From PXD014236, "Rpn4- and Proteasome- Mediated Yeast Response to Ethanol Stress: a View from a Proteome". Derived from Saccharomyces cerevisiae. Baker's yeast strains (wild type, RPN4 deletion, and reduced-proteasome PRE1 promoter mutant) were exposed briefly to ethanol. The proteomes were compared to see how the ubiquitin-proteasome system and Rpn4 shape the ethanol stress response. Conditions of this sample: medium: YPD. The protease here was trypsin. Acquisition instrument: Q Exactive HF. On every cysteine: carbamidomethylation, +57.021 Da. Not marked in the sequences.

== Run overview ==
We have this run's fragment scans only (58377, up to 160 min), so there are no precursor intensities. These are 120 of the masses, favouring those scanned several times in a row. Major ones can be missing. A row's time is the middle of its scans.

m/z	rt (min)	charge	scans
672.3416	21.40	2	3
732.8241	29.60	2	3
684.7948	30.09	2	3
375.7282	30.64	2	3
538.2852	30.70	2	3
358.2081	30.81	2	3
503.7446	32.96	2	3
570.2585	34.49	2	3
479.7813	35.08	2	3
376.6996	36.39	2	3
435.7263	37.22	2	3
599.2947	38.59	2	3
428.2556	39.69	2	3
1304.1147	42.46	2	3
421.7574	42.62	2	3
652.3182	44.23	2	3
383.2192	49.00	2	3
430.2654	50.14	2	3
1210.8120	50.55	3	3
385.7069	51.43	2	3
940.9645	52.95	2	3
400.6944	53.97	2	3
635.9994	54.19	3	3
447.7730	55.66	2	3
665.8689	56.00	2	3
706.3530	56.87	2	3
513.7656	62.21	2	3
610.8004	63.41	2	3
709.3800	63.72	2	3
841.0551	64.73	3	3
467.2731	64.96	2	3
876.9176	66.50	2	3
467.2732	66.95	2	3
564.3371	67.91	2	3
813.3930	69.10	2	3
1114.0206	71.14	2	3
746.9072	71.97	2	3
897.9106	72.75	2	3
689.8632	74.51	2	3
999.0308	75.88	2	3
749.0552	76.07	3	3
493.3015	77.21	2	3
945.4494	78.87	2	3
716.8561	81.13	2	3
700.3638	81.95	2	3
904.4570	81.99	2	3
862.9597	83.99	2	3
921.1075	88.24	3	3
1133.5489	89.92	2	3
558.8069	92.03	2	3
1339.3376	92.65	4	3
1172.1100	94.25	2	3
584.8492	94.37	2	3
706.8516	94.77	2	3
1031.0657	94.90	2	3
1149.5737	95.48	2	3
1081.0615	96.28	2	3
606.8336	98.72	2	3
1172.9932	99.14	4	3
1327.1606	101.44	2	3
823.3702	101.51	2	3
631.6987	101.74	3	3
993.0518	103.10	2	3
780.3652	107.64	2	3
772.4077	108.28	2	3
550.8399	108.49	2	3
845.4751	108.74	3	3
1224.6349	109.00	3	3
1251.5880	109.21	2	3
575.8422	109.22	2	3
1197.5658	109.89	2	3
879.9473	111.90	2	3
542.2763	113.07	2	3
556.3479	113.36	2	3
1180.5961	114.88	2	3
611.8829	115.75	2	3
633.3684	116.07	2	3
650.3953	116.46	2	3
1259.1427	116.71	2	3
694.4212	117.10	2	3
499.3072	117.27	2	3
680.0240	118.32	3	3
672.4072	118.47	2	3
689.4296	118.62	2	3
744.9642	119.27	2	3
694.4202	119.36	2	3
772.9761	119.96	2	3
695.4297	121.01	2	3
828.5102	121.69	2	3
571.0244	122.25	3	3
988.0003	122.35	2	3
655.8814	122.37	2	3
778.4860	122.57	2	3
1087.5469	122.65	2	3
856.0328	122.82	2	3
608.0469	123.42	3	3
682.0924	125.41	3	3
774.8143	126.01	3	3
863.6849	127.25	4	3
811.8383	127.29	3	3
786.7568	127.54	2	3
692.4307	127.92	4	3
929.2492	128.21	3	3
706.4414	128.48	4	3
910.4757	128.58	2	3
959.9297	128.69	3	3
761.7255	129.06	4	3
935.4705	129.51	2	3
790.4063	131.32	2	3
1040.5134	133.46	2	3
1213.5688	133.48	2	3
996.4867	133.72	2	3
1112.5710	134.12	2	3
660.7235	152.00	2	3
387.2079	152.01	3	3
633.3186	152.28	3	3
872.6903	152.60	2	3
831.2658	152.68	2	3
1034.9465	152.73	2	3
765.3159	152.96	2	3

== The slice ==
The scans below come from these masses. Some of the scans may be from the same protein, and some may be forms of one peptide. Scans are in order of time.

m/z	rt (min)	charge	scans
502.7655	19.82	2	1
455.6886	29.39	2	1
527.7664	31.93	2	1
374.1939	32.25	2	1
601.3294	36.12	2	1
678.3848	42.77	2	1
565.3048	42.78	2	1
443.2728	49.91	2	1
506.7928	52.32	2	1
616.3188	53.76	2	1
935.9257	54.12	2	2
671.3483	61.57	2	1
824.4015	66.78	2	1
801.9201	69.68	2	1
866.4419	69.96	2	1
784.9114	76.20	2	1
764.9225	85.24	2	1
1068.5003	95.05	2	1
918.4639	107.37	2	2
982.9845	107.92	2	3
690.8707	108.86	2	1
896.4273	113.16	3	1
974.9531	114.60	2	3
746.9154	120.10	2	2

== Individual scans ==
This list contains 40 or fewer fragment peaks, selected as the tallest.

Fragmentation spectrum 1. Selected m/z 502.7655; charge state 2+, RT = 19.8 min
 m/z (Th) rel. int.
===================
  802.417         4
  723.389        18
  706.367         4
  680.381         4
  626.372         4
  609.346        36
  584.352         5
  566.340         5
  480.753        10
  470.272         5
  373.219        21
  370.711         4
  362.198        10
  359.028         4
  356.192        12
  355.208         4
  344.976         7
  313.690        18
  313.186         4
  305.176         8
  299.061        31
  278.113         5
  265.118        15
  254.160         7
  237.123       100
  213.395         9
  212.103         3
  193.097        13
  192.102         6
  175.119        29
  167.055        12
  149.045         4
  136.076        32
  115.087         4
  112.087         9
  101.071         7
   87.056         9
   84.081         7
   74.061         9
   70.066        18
Peptide call: TYNPRPTR (95%)
Matched peaks: P immonium at 70.066, a(1) at 74.061, N immonium at 87.056, R-NH3 immonium at 112.087, Y immonium at 136.076, y(1) at 175.119, internal NP at 212.103, a(2) at 237.123, internal PR at 254.160, b(2) at 265.118, internal YN at 278.113, y(5)-NH3^2 at 305.176, y(5)^2 at 313.690, y(3)-H2O at 355.208, y(3)-NH3 at 356.192, y(6)-NH3^2 at 362.198, y(6)^2 at 370.711, y(3) at 373.219, y(5)-NH3 at 609.346, y(5) at 626.372, y(6)-NH3 at 723.389

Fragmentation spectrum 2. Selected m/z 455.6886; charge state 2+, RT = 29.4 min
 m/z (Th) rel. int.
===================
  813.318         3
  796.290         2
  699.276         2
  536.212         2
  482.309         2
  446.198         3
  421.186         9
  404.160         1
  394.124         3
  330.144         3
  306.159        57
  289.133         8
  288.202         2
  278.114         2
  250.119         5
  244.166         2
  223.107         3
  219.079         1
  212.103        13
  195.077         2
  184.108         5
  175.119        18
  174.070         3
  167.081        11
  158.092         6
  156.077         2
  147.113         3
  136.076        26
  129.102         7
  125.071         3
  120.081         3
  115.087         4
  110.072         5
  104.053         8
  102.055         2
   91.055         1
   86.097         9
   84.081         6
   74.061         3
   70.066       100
Peptide call: PNYDDMR (99%)
Matched peaks: P immonium at 70.066, M immonium at 104.053, Y immonium at 136.076, y(1)-NH3 at 158.092, y(1) at 175.119, a(2) at 184.108, b(2)-NH3 at 195.077, b(2) at 212.103, internal NY-CO at 250.119, internal NY at 278.114, y(2)-NH3 at 289.133, y(2) at 306.159, internal YDD at 394.124, y(3)-NH3 at 404.160, y(3) at 421.186, y(4) at 536.212, y(5) at 699.276, y(6)-NH3 at 796.290, y(6) at 813.318

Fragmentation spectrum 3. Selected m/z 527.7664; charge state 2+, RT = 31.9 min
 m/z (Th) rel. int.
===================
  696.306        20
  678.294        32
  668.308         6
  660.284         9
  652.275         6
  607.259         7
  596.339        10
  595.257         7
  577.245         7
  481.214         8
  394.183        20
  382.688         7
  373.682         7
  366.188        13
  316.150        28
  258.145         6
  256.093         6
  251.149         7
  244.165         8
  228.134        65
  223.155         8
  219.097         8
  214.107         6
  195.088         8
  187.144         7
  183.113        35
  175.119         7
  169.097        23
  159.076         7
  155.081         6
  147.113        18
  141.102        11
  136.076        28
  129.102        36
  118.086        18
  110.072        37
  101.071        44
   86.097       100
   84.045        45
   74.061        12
Peptide call: AGAGHSNTLQV (99%)
Matched peaks: T immonium at 74.061, Q-NH3 immonium at 84.045, L/I immonium at 86.097, a(2) at 101.071, H immonium at 110.072, y(1) at 118.086, y(2)-H2O at 228.134, a(5) at 366.188, b(5) at 394.183, b(6) at 481.214, b(7)-H2O at 577.245, b(7) at 595.257, a(8) at 668.308, b(8)-H2O at 678.294, b(8) at 696.306

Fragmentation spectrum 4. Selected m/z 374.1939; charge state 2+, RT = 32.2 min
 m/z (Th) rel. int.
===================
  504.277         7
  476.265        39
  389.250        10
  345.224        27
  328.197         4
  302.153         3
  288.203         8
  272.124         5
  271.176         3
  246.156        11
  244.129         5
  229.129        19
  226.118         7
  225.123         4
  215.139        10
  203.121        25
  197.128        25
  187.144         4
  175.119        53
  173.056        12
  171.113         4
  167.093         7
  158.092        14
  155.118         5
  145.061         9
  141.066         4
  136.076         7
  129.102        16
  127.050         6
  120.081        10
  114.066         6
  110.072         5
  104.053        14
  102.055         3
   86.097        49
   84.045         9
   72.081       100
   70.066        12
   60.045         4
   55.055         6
Peptide call: DGVMVAR (98%)
Matched peaks: V immonium at 72.081, M immonium at 104.053, a(2) at 145.061, y(1)-NH3 at 158.092, internal VA at 171.113, b(2) at 173.056, y(1) at 175.119, y(2)-NH3 at 229.129, a(3) at 244.129, y(2) at 246.156, b(3) at 272.124, internal MVA at 302.153, y(3)-NH3 at 328.197, y(3) at 345.224, y(4) at 476.265

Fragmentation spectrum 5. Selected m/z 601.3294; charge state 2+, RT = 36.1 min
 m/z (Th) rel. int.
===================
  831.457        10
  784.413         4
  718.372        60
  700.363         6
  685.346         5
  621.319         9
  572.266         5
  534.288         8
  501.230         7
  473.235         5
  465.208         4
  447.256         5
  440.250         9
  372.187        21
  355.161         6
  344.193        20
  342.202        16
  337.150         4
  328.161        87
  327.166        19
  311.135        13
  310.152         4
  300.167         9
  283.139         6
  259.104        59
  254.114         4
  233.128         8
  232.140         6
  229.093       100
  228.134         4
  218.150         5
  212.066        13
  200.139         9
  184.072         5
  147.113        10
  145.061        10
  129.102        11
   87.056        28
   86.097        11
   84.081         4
Peptide call: VRDLPSGSATAK (95%)
Matched peaks: K-NH3 immonium at 84.081, L/I immonium at 86.097, y(1)-H2O at 129.102, y(1) at 147.113, y(2)-H2O at 200.139, y(2) at 218.150, y(6) at 534.288, y(7) at 621.319, y(8)-H2O at 700.363, y(8) at 718.372, y(9) at 831.457

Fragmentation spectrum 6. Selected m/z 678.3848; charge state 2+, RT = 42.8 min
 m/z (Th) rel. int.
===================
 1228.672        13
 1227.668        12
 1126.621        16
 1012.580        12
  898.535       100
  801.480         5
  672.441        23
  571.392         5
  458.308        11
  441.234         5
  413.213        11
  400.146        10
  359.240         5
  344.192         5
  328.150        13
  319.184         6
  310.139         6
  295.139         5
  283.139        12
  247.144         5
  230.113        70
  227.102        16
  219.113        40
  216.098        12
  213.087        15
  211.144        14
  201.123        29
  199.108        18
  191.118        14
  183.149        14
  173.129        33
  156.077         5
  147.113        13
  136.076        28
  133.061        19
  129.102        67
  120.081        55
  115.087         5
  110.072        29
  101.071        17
Peptide call: KTNNPETLVALR (99%)
Matched peaks: internal PET-H2O at 310.139, internal PET at 328.150, b(3) at 344.192, y(3) at 359.240, internal PETL at 441.234, y(4) at 458.308, y(5) at 571.392, y(6) at 672.441, y(7) at 801.480, y(8) at 898.535, y(9) at 1012.580, y(10) at 1126.621, y(11) at 1227.668, y(11) 13C at 1228.672

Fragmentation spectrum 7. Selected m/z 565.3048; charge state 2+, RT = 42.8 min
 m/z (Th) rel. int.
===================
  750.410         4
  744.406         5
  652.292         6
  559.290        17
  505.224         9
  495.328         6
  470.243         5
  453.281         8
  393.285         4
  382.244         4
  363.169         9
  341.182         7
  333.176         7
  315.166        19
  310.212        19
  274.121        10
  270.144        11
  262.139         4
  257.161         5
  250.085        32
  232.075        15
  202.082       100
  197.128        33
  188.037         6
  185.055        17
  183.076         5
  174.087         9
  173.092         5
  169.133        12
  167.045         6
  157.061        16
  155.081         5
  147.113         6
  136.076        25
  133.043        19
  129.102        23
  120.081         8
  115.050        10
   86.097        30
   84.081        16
Peptide call: SNLAGKPVICA (99%)
Matched peaks: K-NH3 immonium at 84.081, L/I immonium at 86.097, C(cam) immonium at 133.043, internal PV-CO at 169.133, a(2) at 174.087, b(2)-NH3 at 185.055, internal PV at 197.128, b(2) at 202.082, y(2)-H2O at 232.075, y(2) at 250.085, internal AGK at 257.161, internal IC at 274.121, internal PVI at 310.212, b(3) at 315.166, y(3) at 363.169, internal GKPV at 382.244, internal PVIC at 470.243, y(5) at 559.290, y(7) at 744.406, b(8)-NH3 at 750.410

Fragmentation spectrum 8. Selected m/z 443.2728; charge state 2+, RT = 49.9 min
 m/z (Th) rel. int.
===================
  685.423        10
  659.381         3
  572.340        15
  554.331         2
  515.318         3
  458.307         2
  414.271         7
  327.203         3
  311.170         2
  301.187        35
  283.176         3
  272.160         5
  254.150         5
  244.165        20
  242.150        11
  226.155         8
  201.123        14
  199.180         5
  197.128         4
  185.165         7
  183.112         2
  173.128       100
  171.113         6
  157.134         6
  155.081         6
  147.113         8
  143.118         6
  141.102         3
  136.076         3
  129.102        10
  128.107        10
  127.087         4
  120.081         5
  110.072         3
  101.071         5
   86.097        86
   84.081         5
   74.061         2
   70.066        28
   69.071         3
Peptide call: SIIGTIGPK (99%)
Matched peaks: P immonium at 70.066, T immonium at 74.061, K-NH3 immonium at 84.081, L/I immonium at 86.097, internal GP-CO at 127.087, y(1)-H2O at 129.102, internal IG-CO at 143.118, y(1) at 147.113, internal GP at 155.081, internal IG at 171.113, a(2) at 173.128, b(2)-H2O at 183.112, b(2) at 201.123, y(2)-H2O at 226.155, y(2) at 244.165, internal IGT-H2O at 254.150, internal IGT at 272.160, y(3)-H2O at 283.176, y(3) at 301.187, y(4) at 414.271, y(5) at 515.318, y(6)-H2O at 554.331, y(6) at 572.340, y(7) at 685.423

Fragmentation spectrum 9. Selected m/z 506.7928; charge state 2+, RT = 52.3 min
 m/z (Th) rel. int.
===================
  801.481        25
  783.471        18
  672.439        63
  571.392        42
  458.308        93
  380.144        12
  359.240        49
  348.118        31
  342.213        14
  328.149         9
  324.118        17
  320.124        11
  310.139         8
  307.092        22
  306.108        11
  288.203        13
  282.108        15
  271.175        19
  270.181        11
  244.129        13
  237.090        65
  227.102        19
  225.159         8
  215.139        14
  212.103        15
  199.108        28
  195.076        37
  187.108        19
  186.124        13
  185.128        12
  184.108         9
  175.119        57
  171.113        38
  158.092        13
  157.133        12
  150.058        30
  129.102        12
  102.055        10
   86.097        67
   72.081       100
Against scan 6, this peptide measures about 343.18 Da lighter. Recurring here: scan 6's y(3), y(4), y(5), y(6) and y(7).
Peptide call: NPETLVALR (99%)
Matched peaks: V immonium at 72.081, L/I immonium at 86.097, E immonium at 102.055, internal AL-CO at 157.133, y(1)-NH3 at 158.092, internal VA at 171.113, y(1) at 175.119, a(2) at 184.108, internal AL at 185.128, b(2)-NH3 at 195.076, internal PE-CO at 199.108, b(2) at 212.103, internal TL at 215.139, internal PE at 227.102, y(2)-NH3 at 271.175, y(2) at 288.203, internal PET-H2O at 310.139, b(3)-NH3 at 324.118, internal PET at 328.149, y(3)-NH3 at 342.213, y(3) at 359.240, y(4) at 458.308, y(5) at 571.392, y(6) at 672.439, y(7)-H2O at 783.471, y(7) at 801.481

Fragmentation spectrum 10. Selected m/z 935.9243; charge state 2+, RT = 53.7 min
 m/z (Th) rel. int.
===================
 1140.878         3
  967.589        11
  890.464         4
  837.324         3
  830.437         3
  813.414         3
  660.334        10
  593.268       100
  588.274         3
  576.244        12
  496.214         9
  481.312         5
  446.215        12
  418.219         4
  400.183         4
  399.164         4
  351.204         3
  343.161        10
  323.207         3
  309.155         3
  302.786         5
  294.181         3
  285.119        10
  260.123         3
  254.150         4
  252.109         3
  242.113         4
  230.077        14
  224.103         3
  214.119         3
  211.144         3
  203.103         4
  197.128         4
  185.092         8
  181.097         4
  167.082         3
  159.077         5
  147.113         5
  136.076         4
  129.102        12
Peptide call: TGTTTNDVDYPIPPNHE (90%)
Matched peaks: Y immonium at 136.076, b(2) at 159.077, internal TT-H2O at 185.092, internal TT at 203.103, internal PI at 211.144, internal ND at 230.077, b(3)-H2O at 242.113, internal NH at 252.109, b(3) at 260.123, y(2) at 285.119, internal PPN at 309.155, b(4)-H2O at 343.161, y(3) at 399.164, internal PPNH at 446.215, y(4) at 496.214, y(5)-NH3 at 576.244, y(5) at 593.268

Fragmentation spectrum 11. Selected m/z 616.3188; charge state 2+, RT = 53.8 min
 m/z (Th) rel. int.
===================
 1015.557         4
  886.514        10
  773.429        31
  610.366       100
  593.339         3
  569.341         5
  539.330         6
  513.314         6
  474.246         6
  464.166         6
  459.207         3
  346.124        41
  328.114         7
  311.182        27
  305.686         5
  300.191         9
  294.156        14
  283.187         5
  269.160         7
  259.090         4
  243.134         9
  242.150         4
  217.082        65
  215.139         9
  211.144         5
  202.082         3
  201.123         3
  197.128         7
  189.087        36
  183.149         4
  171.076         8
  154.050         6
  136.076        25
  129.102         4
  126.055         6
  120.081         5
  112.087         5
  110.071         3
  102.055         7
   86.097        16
Peptide call: SEELYPGRPLA (99%)
Matched peaks: L/I immonium at 86.097, E immonium at 102.055, R-NH3 immonium at 112.087, Y immonium at 136.076, internal PL-CO at 183.149, a(2) at 189.087, internal PL at 211.144, internal EL-CO at 215.139, b(2) at 217.082, internal EL at 243.134, internal EE at 259.090, y(3) at 300.191, y(6)^2 at 305.686, internal PGR at 311.182, b(3)-H2O at 328.114, b(3) at 346.124, b(4) at 459.207, internal YPGR at 474.246, y(5) at 513.314, y(6)-NH3 at 593.339, y(6) at 610.366, y(7) at 773.429, y(8) at 886.514, y(9) at 1015.557

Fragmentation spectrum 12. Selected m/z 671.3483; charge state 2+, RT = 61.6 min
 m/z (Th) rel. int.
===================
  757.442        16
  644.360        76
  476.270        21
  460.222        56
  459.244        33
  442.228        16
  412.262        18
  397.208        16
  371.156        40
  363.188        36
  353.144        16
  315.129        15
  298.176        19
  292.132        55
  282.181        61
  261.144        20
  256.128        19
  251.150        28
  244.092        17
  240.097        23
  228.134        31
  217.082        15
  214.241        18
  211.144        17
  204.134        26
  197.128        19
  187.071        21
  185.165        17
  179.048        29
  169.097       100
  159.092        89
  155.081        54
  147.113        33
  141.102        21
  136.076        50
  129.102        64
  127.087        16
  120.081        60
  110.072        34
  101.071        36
Peptide call: PGTDVDLPALSEK (99%)
Matched peaks: a(2) at 127.087, y(1)-H2O at 129.102, y(1) at 147.113, b(2) at 155.081, a(3) at 228.134, b(3) at 256.128, internal LPA at 282.181, b(4)-H2O at 353.144, y(3) at 363.188, b(4) at 371.156, internal DLPA at 397.208, y(4)-NH3 at 459.244, y(4) at 476.270, y(6) at 644.360, y(7) at 757.442

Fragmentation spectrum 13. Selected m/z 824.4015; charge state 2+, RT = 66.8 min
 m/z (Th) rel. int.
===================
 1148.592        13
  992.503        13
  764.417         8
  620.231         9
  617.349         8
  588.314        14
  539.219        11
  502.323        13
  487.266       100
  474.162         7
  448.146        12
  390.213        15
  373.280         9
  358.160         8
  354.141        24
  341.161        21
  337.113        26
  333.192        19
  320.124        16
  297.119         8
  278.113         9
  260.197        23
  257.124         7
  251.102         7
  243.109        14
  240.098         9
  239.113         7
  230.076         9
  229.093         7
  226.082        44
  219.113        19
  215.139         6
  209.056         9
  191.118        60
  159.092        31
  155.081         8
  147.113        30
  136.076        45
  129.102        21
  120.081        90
Peptide call: ENQQGVNNFDEILK (99%)
Matched peaks: F immonium at 120.081, y(1)-H2O at 129.102, y(1) at 147.113, b(2)-H2O at 226.082, y(2) at 260.197, b(3)-H2O at 354.141, internal DEI at 358.160, y(3) at 373.280, y(4) at 502.323, b(5)-H2O at 539.219, y(5) at 617.349, y(6) at 764.417, y(8) at 992.503, y(10) at 1148.592

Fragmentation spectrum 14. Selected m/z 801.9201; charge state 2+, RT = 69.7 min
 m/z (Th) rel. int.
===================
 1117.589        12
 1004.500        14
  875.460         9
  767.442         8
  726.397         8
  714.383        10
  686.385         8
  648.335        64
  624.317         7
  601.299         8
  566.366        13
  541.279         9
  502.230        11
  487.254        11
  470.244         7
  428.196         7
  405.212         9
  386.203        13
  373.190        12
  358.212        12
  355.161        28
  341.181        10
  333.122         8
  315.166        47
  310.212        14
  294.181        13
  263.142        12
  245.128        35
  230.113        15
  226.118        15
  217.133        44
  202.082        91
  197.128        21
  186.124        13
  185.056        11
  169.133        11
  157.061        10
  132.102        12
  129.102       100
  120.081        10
Peptide call: SNLAGKPVICATQML (90%)
Matched peaks: y(1) at 132.102, b(2)-NH3 at 185.056, b(2) at 202.082, y(2) at 263.142, internal PVI at 310.212, b(3) at 315.166, internal CAT at 333.122, y(3)-H2O at 373.190, b(4) at 386.203, internal PVIC at 470.244, internal PVICA at 541.279, b(8) at 767.442

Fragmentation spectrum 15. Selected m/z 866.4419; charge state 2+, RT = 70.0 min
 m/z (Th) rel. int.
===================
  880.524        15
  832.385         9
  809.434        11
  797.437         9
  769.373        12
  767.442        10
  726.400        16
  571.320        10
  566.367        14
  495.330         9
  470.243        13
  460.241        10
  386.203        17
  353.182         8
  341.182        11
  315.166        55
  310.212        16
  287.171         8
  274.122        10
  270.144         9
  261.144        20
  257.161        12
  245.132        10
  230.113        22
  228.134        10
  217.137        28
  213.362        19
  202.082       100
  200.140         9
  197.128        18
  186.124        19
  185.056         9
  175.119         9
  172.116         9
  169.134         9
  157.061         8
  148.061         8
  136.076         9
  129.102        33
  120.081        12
Relative to scan 14, the neutral mass is about 129.04 Da heavier. Shared peaks include that scan's b(2), b(3), b(4) and b(8). Shifted by that mass: scan 14's y(1) to 261.144 (y(2) here).
Peptide call: SNLAGKPVICATQMLE (99%)
Matched peaks: y(1) at 148.061, b(2)-NH3 at 185.056, b(2) at 202.082, internal AGK at 257.161, y(2) at 261.144, a(3) at 287.171, internal PVI at 310.212, b(3) at 315.166, b(4) at 386.203, internal PVIC at 470.243, b(6) at 571.320, b(8) at 767.442, b(9) at 880.524

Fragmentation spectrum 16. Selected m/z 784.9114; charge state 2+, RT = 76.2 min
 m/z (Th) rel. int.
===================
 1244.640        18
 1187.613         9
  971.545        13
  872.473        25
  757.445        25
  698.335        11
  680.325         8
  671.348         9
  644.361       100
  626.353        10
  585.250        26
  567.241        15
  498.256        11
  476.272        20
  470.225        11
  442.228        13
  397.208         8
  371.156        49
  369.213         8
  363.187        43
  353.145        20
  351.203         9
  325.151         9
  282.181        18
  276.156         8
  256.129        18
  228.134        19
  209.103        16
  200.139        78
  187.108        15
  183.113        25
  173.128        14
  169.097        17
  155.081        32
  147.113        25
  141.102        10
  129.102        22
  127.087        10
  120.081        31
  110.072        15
Against scan 12, the neutral mass is about 227.13 Da heavier. Shared peaks include that scan's y(1), y(3), y(4), y(6) and y(7).
Peptide call: NLPGTDVDLPALSEK (99%)
Matched peaks: internal PG-CO at 127.087, y(1)-H2O at 129.102, internal PA-CO at 141.102, y(1) at 147.113, internal PG at 155.081, internal PA at 169.097, a(2) at 200.139, b(2) at 228.134, internal PGT at 256.129, y(2) at 276.156, internal LPA at 282.181, y(3) at 363.187, internal LPGT at 369.213, internal PGTD at 371.156, internal DLPA at 397.208, internal PGTDV at 470.225, y(4) at 476.272, internal PALSE at 498.256, internal PGTDVD at 585.250, y(6)-H2O at 626.353, y(6) at 644.361, y(13)^2 at 671.348, b(7)-NH3 at 680.325, y(7) at 757.445, y(8) at 872.473, y(9) at 971.545, y(11) at 1187.613, y(12) at 1244.640

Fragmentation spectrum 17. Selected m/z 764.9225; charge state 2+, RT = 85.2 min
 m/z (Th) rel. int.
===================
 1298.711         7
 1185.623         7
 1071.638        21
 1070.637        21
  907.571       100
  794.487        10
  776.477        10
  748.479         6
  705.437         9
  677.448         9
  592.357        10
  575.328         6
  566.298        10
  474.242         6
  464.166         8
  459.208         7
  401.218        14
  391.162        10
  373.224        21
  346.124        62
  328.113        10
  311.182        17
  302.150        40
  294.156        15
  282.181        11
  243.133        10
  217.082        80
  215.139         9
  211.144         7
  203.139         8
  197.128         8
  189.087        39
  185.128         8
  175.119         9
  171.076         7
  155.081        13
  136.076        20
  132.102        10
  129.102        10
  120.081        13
Compared with scan 11, this peptide measures about 297.21 Da heavier. Recurring here: scan 11's b(2), b(3) and b(4). Moved by the same mass: scan 11's y(6) to 907.571 (y(9) here), y(7) to 1070.637 (y(10) here).
Peptide call: SEELYPGRPLAIAL (80%); alternatively something unlisted (20%)
Matched peaks: y(1) at 132.102, Y immonium at 136.076, internal PG at 155.081, y(2)-H2O at 185.128, a(2) at 189.087, y(2) at 203.139, internal PL at 211.144, internal EL-CO at 215.139, b(2) at 217.082, internal EL at 243.133, internal PLA at 282.181, internal PGR at 311.182, b(3)-H2O at 328.113, b(3) at 346.124, b(4) at 459.208, internal YPGR at 474.242, y(11)^2 at 592.357, y(9) at 907.571, y(10) at 1070.637, y(10) 13C at 1071.638

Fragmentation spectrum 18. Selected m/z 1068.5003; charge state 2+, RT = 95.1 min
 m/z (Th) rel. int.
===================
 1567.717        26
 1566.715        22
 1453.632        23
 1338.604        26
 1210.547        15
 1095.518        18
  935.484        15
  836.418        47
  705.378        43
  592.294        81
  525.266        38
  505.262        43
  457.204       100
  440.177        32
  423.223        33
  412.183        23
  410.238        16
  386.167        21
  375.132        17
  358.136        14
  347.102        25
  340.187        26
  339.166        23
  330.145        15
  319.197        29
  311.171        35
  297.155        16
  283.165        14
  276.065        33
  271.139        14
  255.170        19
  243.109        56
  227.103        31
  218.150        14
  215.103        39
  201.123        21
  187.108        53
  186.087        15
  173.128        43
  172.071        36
Peptide call: DVGNAILDGADCVMLSGETAK (99%)
Matched peaks: internal GN at 172.071, internal NA at 186.087, a(2) at 187.108, y(2)-NH3 at 201.123, b(2) at 215.103, y(2) at 218.150, internal GNA at 243.109, internal VGN at 271.139, internal DC at 276.065, y(3) at 319.197, internal ADC at 347.102, internal DCV at 375.132, b(4) at 386.167, b(5)-NH3 at 440.177, b(5) at 457.204, y(5) at 505.262, y(6) at 592.294, y(7) at 705.378, y(8) at 836.418, y(9) at 935.484, y(10) at 1095.518, y(11) at 1210.547, y(13) at 1338.604, y(14) at 1453.632, y(15) at 1566.715, y(15) 13C at 1567.717

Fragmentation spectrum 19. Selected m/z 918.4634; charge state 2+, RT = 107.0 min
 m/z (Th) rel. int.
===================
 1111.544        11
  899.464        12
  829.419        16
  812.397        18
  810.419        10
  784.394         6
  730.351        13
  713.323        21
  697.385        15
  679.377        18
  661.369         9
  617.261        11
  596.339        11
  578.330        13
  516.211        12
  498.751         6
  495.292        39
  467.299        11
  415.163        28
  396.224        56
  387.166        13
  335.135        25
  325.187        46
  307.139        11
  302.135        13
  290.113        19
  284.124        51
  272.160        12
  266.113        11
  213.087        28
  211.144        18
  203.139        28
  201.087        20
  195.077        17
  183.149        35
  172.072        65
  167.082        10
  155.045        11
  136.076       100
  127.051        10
Peptide call: GNYPINAVTTMAETAVIA (85%); alternatively something unlisted (15%)
Matched peaks: Y immonium at 136.076, b(2)-NH3 at 155.045, b(2) at 172.072, y(2) at 203.139, internal AVT at 272.160, internal AET-H2O at 284.124, internal AET at 302.135, a(3) at 307.139, internal PIN at 325.187, b(3) at 335.135, internal PINA at 396.224, b(4)-NH3 at 415.163, internal PINAV at 495.292, internal PINAVT at 596.339, b(7)-NH3 at 713.323, b(7) at 730.351, b(8)-NH3 at 812.397, b(8) at 829.419

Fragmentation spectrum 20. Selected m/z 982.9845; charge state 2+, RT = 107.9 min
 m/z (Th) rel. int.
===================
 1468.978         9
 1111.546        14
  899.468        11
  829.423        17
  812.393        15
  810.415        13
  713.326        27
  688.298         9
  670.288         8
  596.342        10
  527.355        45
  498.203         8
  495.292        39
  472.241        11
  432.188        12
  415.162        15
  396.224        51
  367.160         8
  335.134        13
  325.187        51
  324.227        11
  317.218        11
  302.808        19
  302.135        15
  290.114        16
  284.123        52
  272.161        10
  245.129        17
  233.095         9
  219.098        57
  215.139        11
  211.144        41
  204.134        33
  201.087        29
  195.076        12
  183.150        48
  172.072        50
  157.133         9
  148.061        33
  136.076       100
Against scan 19, this peptide measures about 129.04 Da heavier. The peaks in common include that scan's b(2), b(3) and b(8).
Peptide call: GNYPINAVTTMAETAVIAE (90%)
Matched peaks: Y immonium at 136.076, y(1) at 148.061, b(2) at 172.072, y(2)-H2O at 201.087, y(2) at 219.098, internal AVT at 272.161, internal AET-H2O at 284.123, internal AET at 302.135, internal PIN at 325.187, b(3) at 335.134, internal PINA at 396.224, b(4)-NH3 at 415.162, b(4) at 432.188, internal PINAV at 495.292, internal PINAVT at 596.342, b(7)-NH3 at 713.326, b(8)-NH3 at 812.393, b(8) at 829.423

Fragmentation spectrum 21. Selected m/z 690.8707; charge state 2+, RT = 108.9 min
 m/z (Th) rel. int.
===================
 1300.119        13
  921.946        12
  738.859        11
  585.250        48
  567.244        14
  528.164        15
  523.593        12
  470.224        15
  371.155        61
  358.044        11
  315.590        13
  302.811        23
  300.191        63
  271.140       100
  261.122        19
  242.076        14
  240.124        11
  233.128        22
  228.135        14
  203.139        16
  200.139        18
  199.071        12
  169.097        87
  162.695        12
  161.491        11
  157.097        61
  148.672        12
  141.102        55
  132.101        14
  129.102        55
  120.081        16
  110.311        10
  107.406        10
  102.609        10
Peptide call: GVNLPGTDVDLPAL (60%); alternatively something unlisted (40%)
Matched peaks: a(2) at 129.102, y(1) at 132.101, b(2) at 157.097, y(2) at 203.139, b(3) at 271.140, y(3) at 300.191, internal PGTD at 371.155, internal PGTDV at 470.224, internal PGTDVD at 585.250

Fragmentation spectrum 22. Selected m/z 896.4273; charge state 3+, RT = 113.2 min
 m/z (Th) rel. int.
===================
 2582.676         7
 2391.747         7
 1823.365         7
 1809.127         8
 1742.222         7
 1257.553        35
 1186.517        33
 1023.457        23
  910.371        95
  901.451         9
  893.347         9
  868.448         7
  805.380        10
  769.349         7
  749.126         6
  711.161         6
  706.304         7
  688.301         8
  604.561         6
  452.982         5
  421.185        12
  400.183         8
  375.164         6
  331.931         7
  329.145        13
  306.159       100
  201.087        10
Peptide call: TTMAETAVIAEQAIAYLPNYDDMR (90%)
Matched peaks: internal AE at 201.087, y(2) at 306.159, internal AEQ at 329.145, internal PNY at 375.164, internal AEQA at 400.183, y(3) at 421.185, b(7)-H2O at 688.301, b(7) at 706.304, b(8) at 805.380, y(7)-NH3 at 893.347, y(7) at 910.371, y(8) at 1023.457, y(9) at 1186.517, y(10) at 1257.553

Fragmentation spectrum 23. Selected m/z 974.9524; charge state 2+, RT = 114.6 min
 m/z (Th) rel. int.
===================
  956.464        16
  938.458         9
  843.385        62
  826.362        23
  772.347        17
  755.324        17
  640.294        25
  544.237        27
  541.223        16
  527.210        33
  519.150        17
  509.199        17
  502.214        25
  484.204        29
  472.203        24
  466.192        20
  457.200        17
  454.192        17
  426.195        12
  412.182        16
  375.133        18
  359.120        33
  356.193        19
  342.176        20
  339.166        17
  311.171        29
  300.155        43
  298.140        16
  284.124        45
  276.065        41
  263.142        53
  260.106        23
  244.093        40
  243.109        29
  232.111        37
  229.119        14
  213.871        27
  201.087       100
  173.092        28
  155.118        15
Peptide call: AEVSDVGNAILDGADCVML (90%)
Matched peaks: a(2) at 173.092, b(2) at 201.087, internal EV at 229.119, internal CV-CO at 232.111, internal GNA at 243.109, internal DGA at 244.093, internal CV at 260.106, y(2) at 263.142, internal DC at 276.065, b(3) at 300.155, internal VGNA at 342.176, internal GNAI at 356.193, internal DGAD at 359.120, internal DCV at 375.133, b(5)-H2O at 484.204, b(5) at 502.214, b(7)-H2O at 640.294, b(8)-NH3 at 755.324, b(8) at 772.347, b(9)-NH3 at 826.362, b(9) at 843.385, b(10)-H2O at 938.458, b(10) at 956.464

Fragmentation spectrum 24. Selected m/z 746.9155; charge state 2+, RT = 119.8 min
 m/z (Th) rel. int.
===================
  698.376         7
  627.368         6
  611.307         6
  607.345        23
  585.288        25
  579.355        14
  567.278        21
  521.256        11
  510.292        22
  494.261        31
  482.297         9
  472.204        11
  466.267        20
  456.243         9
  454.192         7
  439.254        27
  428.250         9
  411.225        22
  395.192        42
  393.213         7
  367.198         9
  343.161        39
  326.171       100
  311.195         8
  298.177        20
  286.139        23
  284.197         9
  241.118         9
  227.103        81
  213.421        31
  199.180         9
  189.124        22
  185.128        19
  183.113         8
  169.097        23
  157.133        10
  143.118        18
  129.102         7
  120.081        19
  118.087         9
Peptide call: GDLGIEIPAPEVLAV (99%)
Matched peaks: y(1) at 118.087, y(2) at 189.124, y(3)-H2O at 284.197, b(3) at 286.139, internal PEV at 326.171, b(4) at 343.161, internal PAPE at 395.192, internal EIPA at 411.225, a(5) at 428.250, internal PEVL at 439.254, b(5) at 456.243, internal PAPEV at 494.261, internal PEVLA at 510.292, b(6)-H2O at 567.278, b(6) at 585.288, internal PAPEVL at 607.345, y(6) at 627.368, b(7) at 698.376

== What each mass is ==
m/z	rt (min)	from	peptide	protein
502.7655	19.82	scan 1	TYNPRPTR	CDC19
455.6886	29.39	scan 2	PNYDDMR	CDC19
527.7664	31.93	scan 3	AGAGHSNTLQV	CDC19
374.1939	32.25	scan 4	DGVMVAR	CDC19
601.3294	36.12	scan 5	VRDLPSGSATAK	YHR127W
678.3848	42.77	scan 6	KTNNPETLVALR	CDC19
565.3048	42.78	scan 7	SNLAGKPVICA	CDC19
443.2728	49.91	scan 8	SIIGTIGPK	CDC19 (or a close relative)
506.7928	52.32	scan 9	NPETLVALR	CDC19
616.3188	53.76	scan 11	SEELYPGRPLA	CDC19
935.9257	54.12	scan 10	TGTTTNDVDYPIPPNHE	CDC19
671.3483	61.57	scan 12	PGTDVDLPALSEK	CDC19
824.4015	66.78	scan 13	ENQQGVNNFDEILK	CDC19
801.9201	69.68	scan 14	SNLAGKPVICATQML	CDC19
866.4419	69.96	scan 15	SNLAGKPVICATQMLE	CDC19
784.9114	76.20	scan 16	NLPGTDVDLPALSEK	CDC19
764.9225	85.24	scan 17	SEELYPGRPLAIAL (uncertain)	CDC19, if the peptide is right
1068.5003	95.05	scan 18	DVGNAILDGADCVMLSGETAK	CDC19
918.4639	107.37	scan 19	GNYPINAVTTMAETAVIA	CDC19
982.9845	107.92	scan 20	GNYPINAVTTMAETAVIAE	CDC19
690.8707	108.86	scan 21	GVNLPGTDVDLPAL (uncertain)	CDC19, if the peptide is right
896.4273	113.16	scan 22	TTMAETAVIAEQAIAYLPNYDDMR	CDC19
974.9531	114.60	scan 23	AEVSDVGNAILDGADCVML	CDC19
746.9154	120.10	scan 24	GDLGIEIPAPEVLAV	CDC19

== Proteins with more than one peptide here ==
- Scans 1, 2, 3, 4, 6, 7, 8, 9, 10, 11, 12, 13, 14, 15, 16, 18, 19, 20, 22, 23 and 24: 21 peptides of Pyruvate kinase 1 (CDC19, P00549). These scans cover residues 22-41, 70-80, 92-108, 180-194, 242-255, 258-279, 287-302, 305-369 and 487-497 of its 500 residues. 1 of the peptides could also come from a close relative. Scans 17 and 21 may belong here too.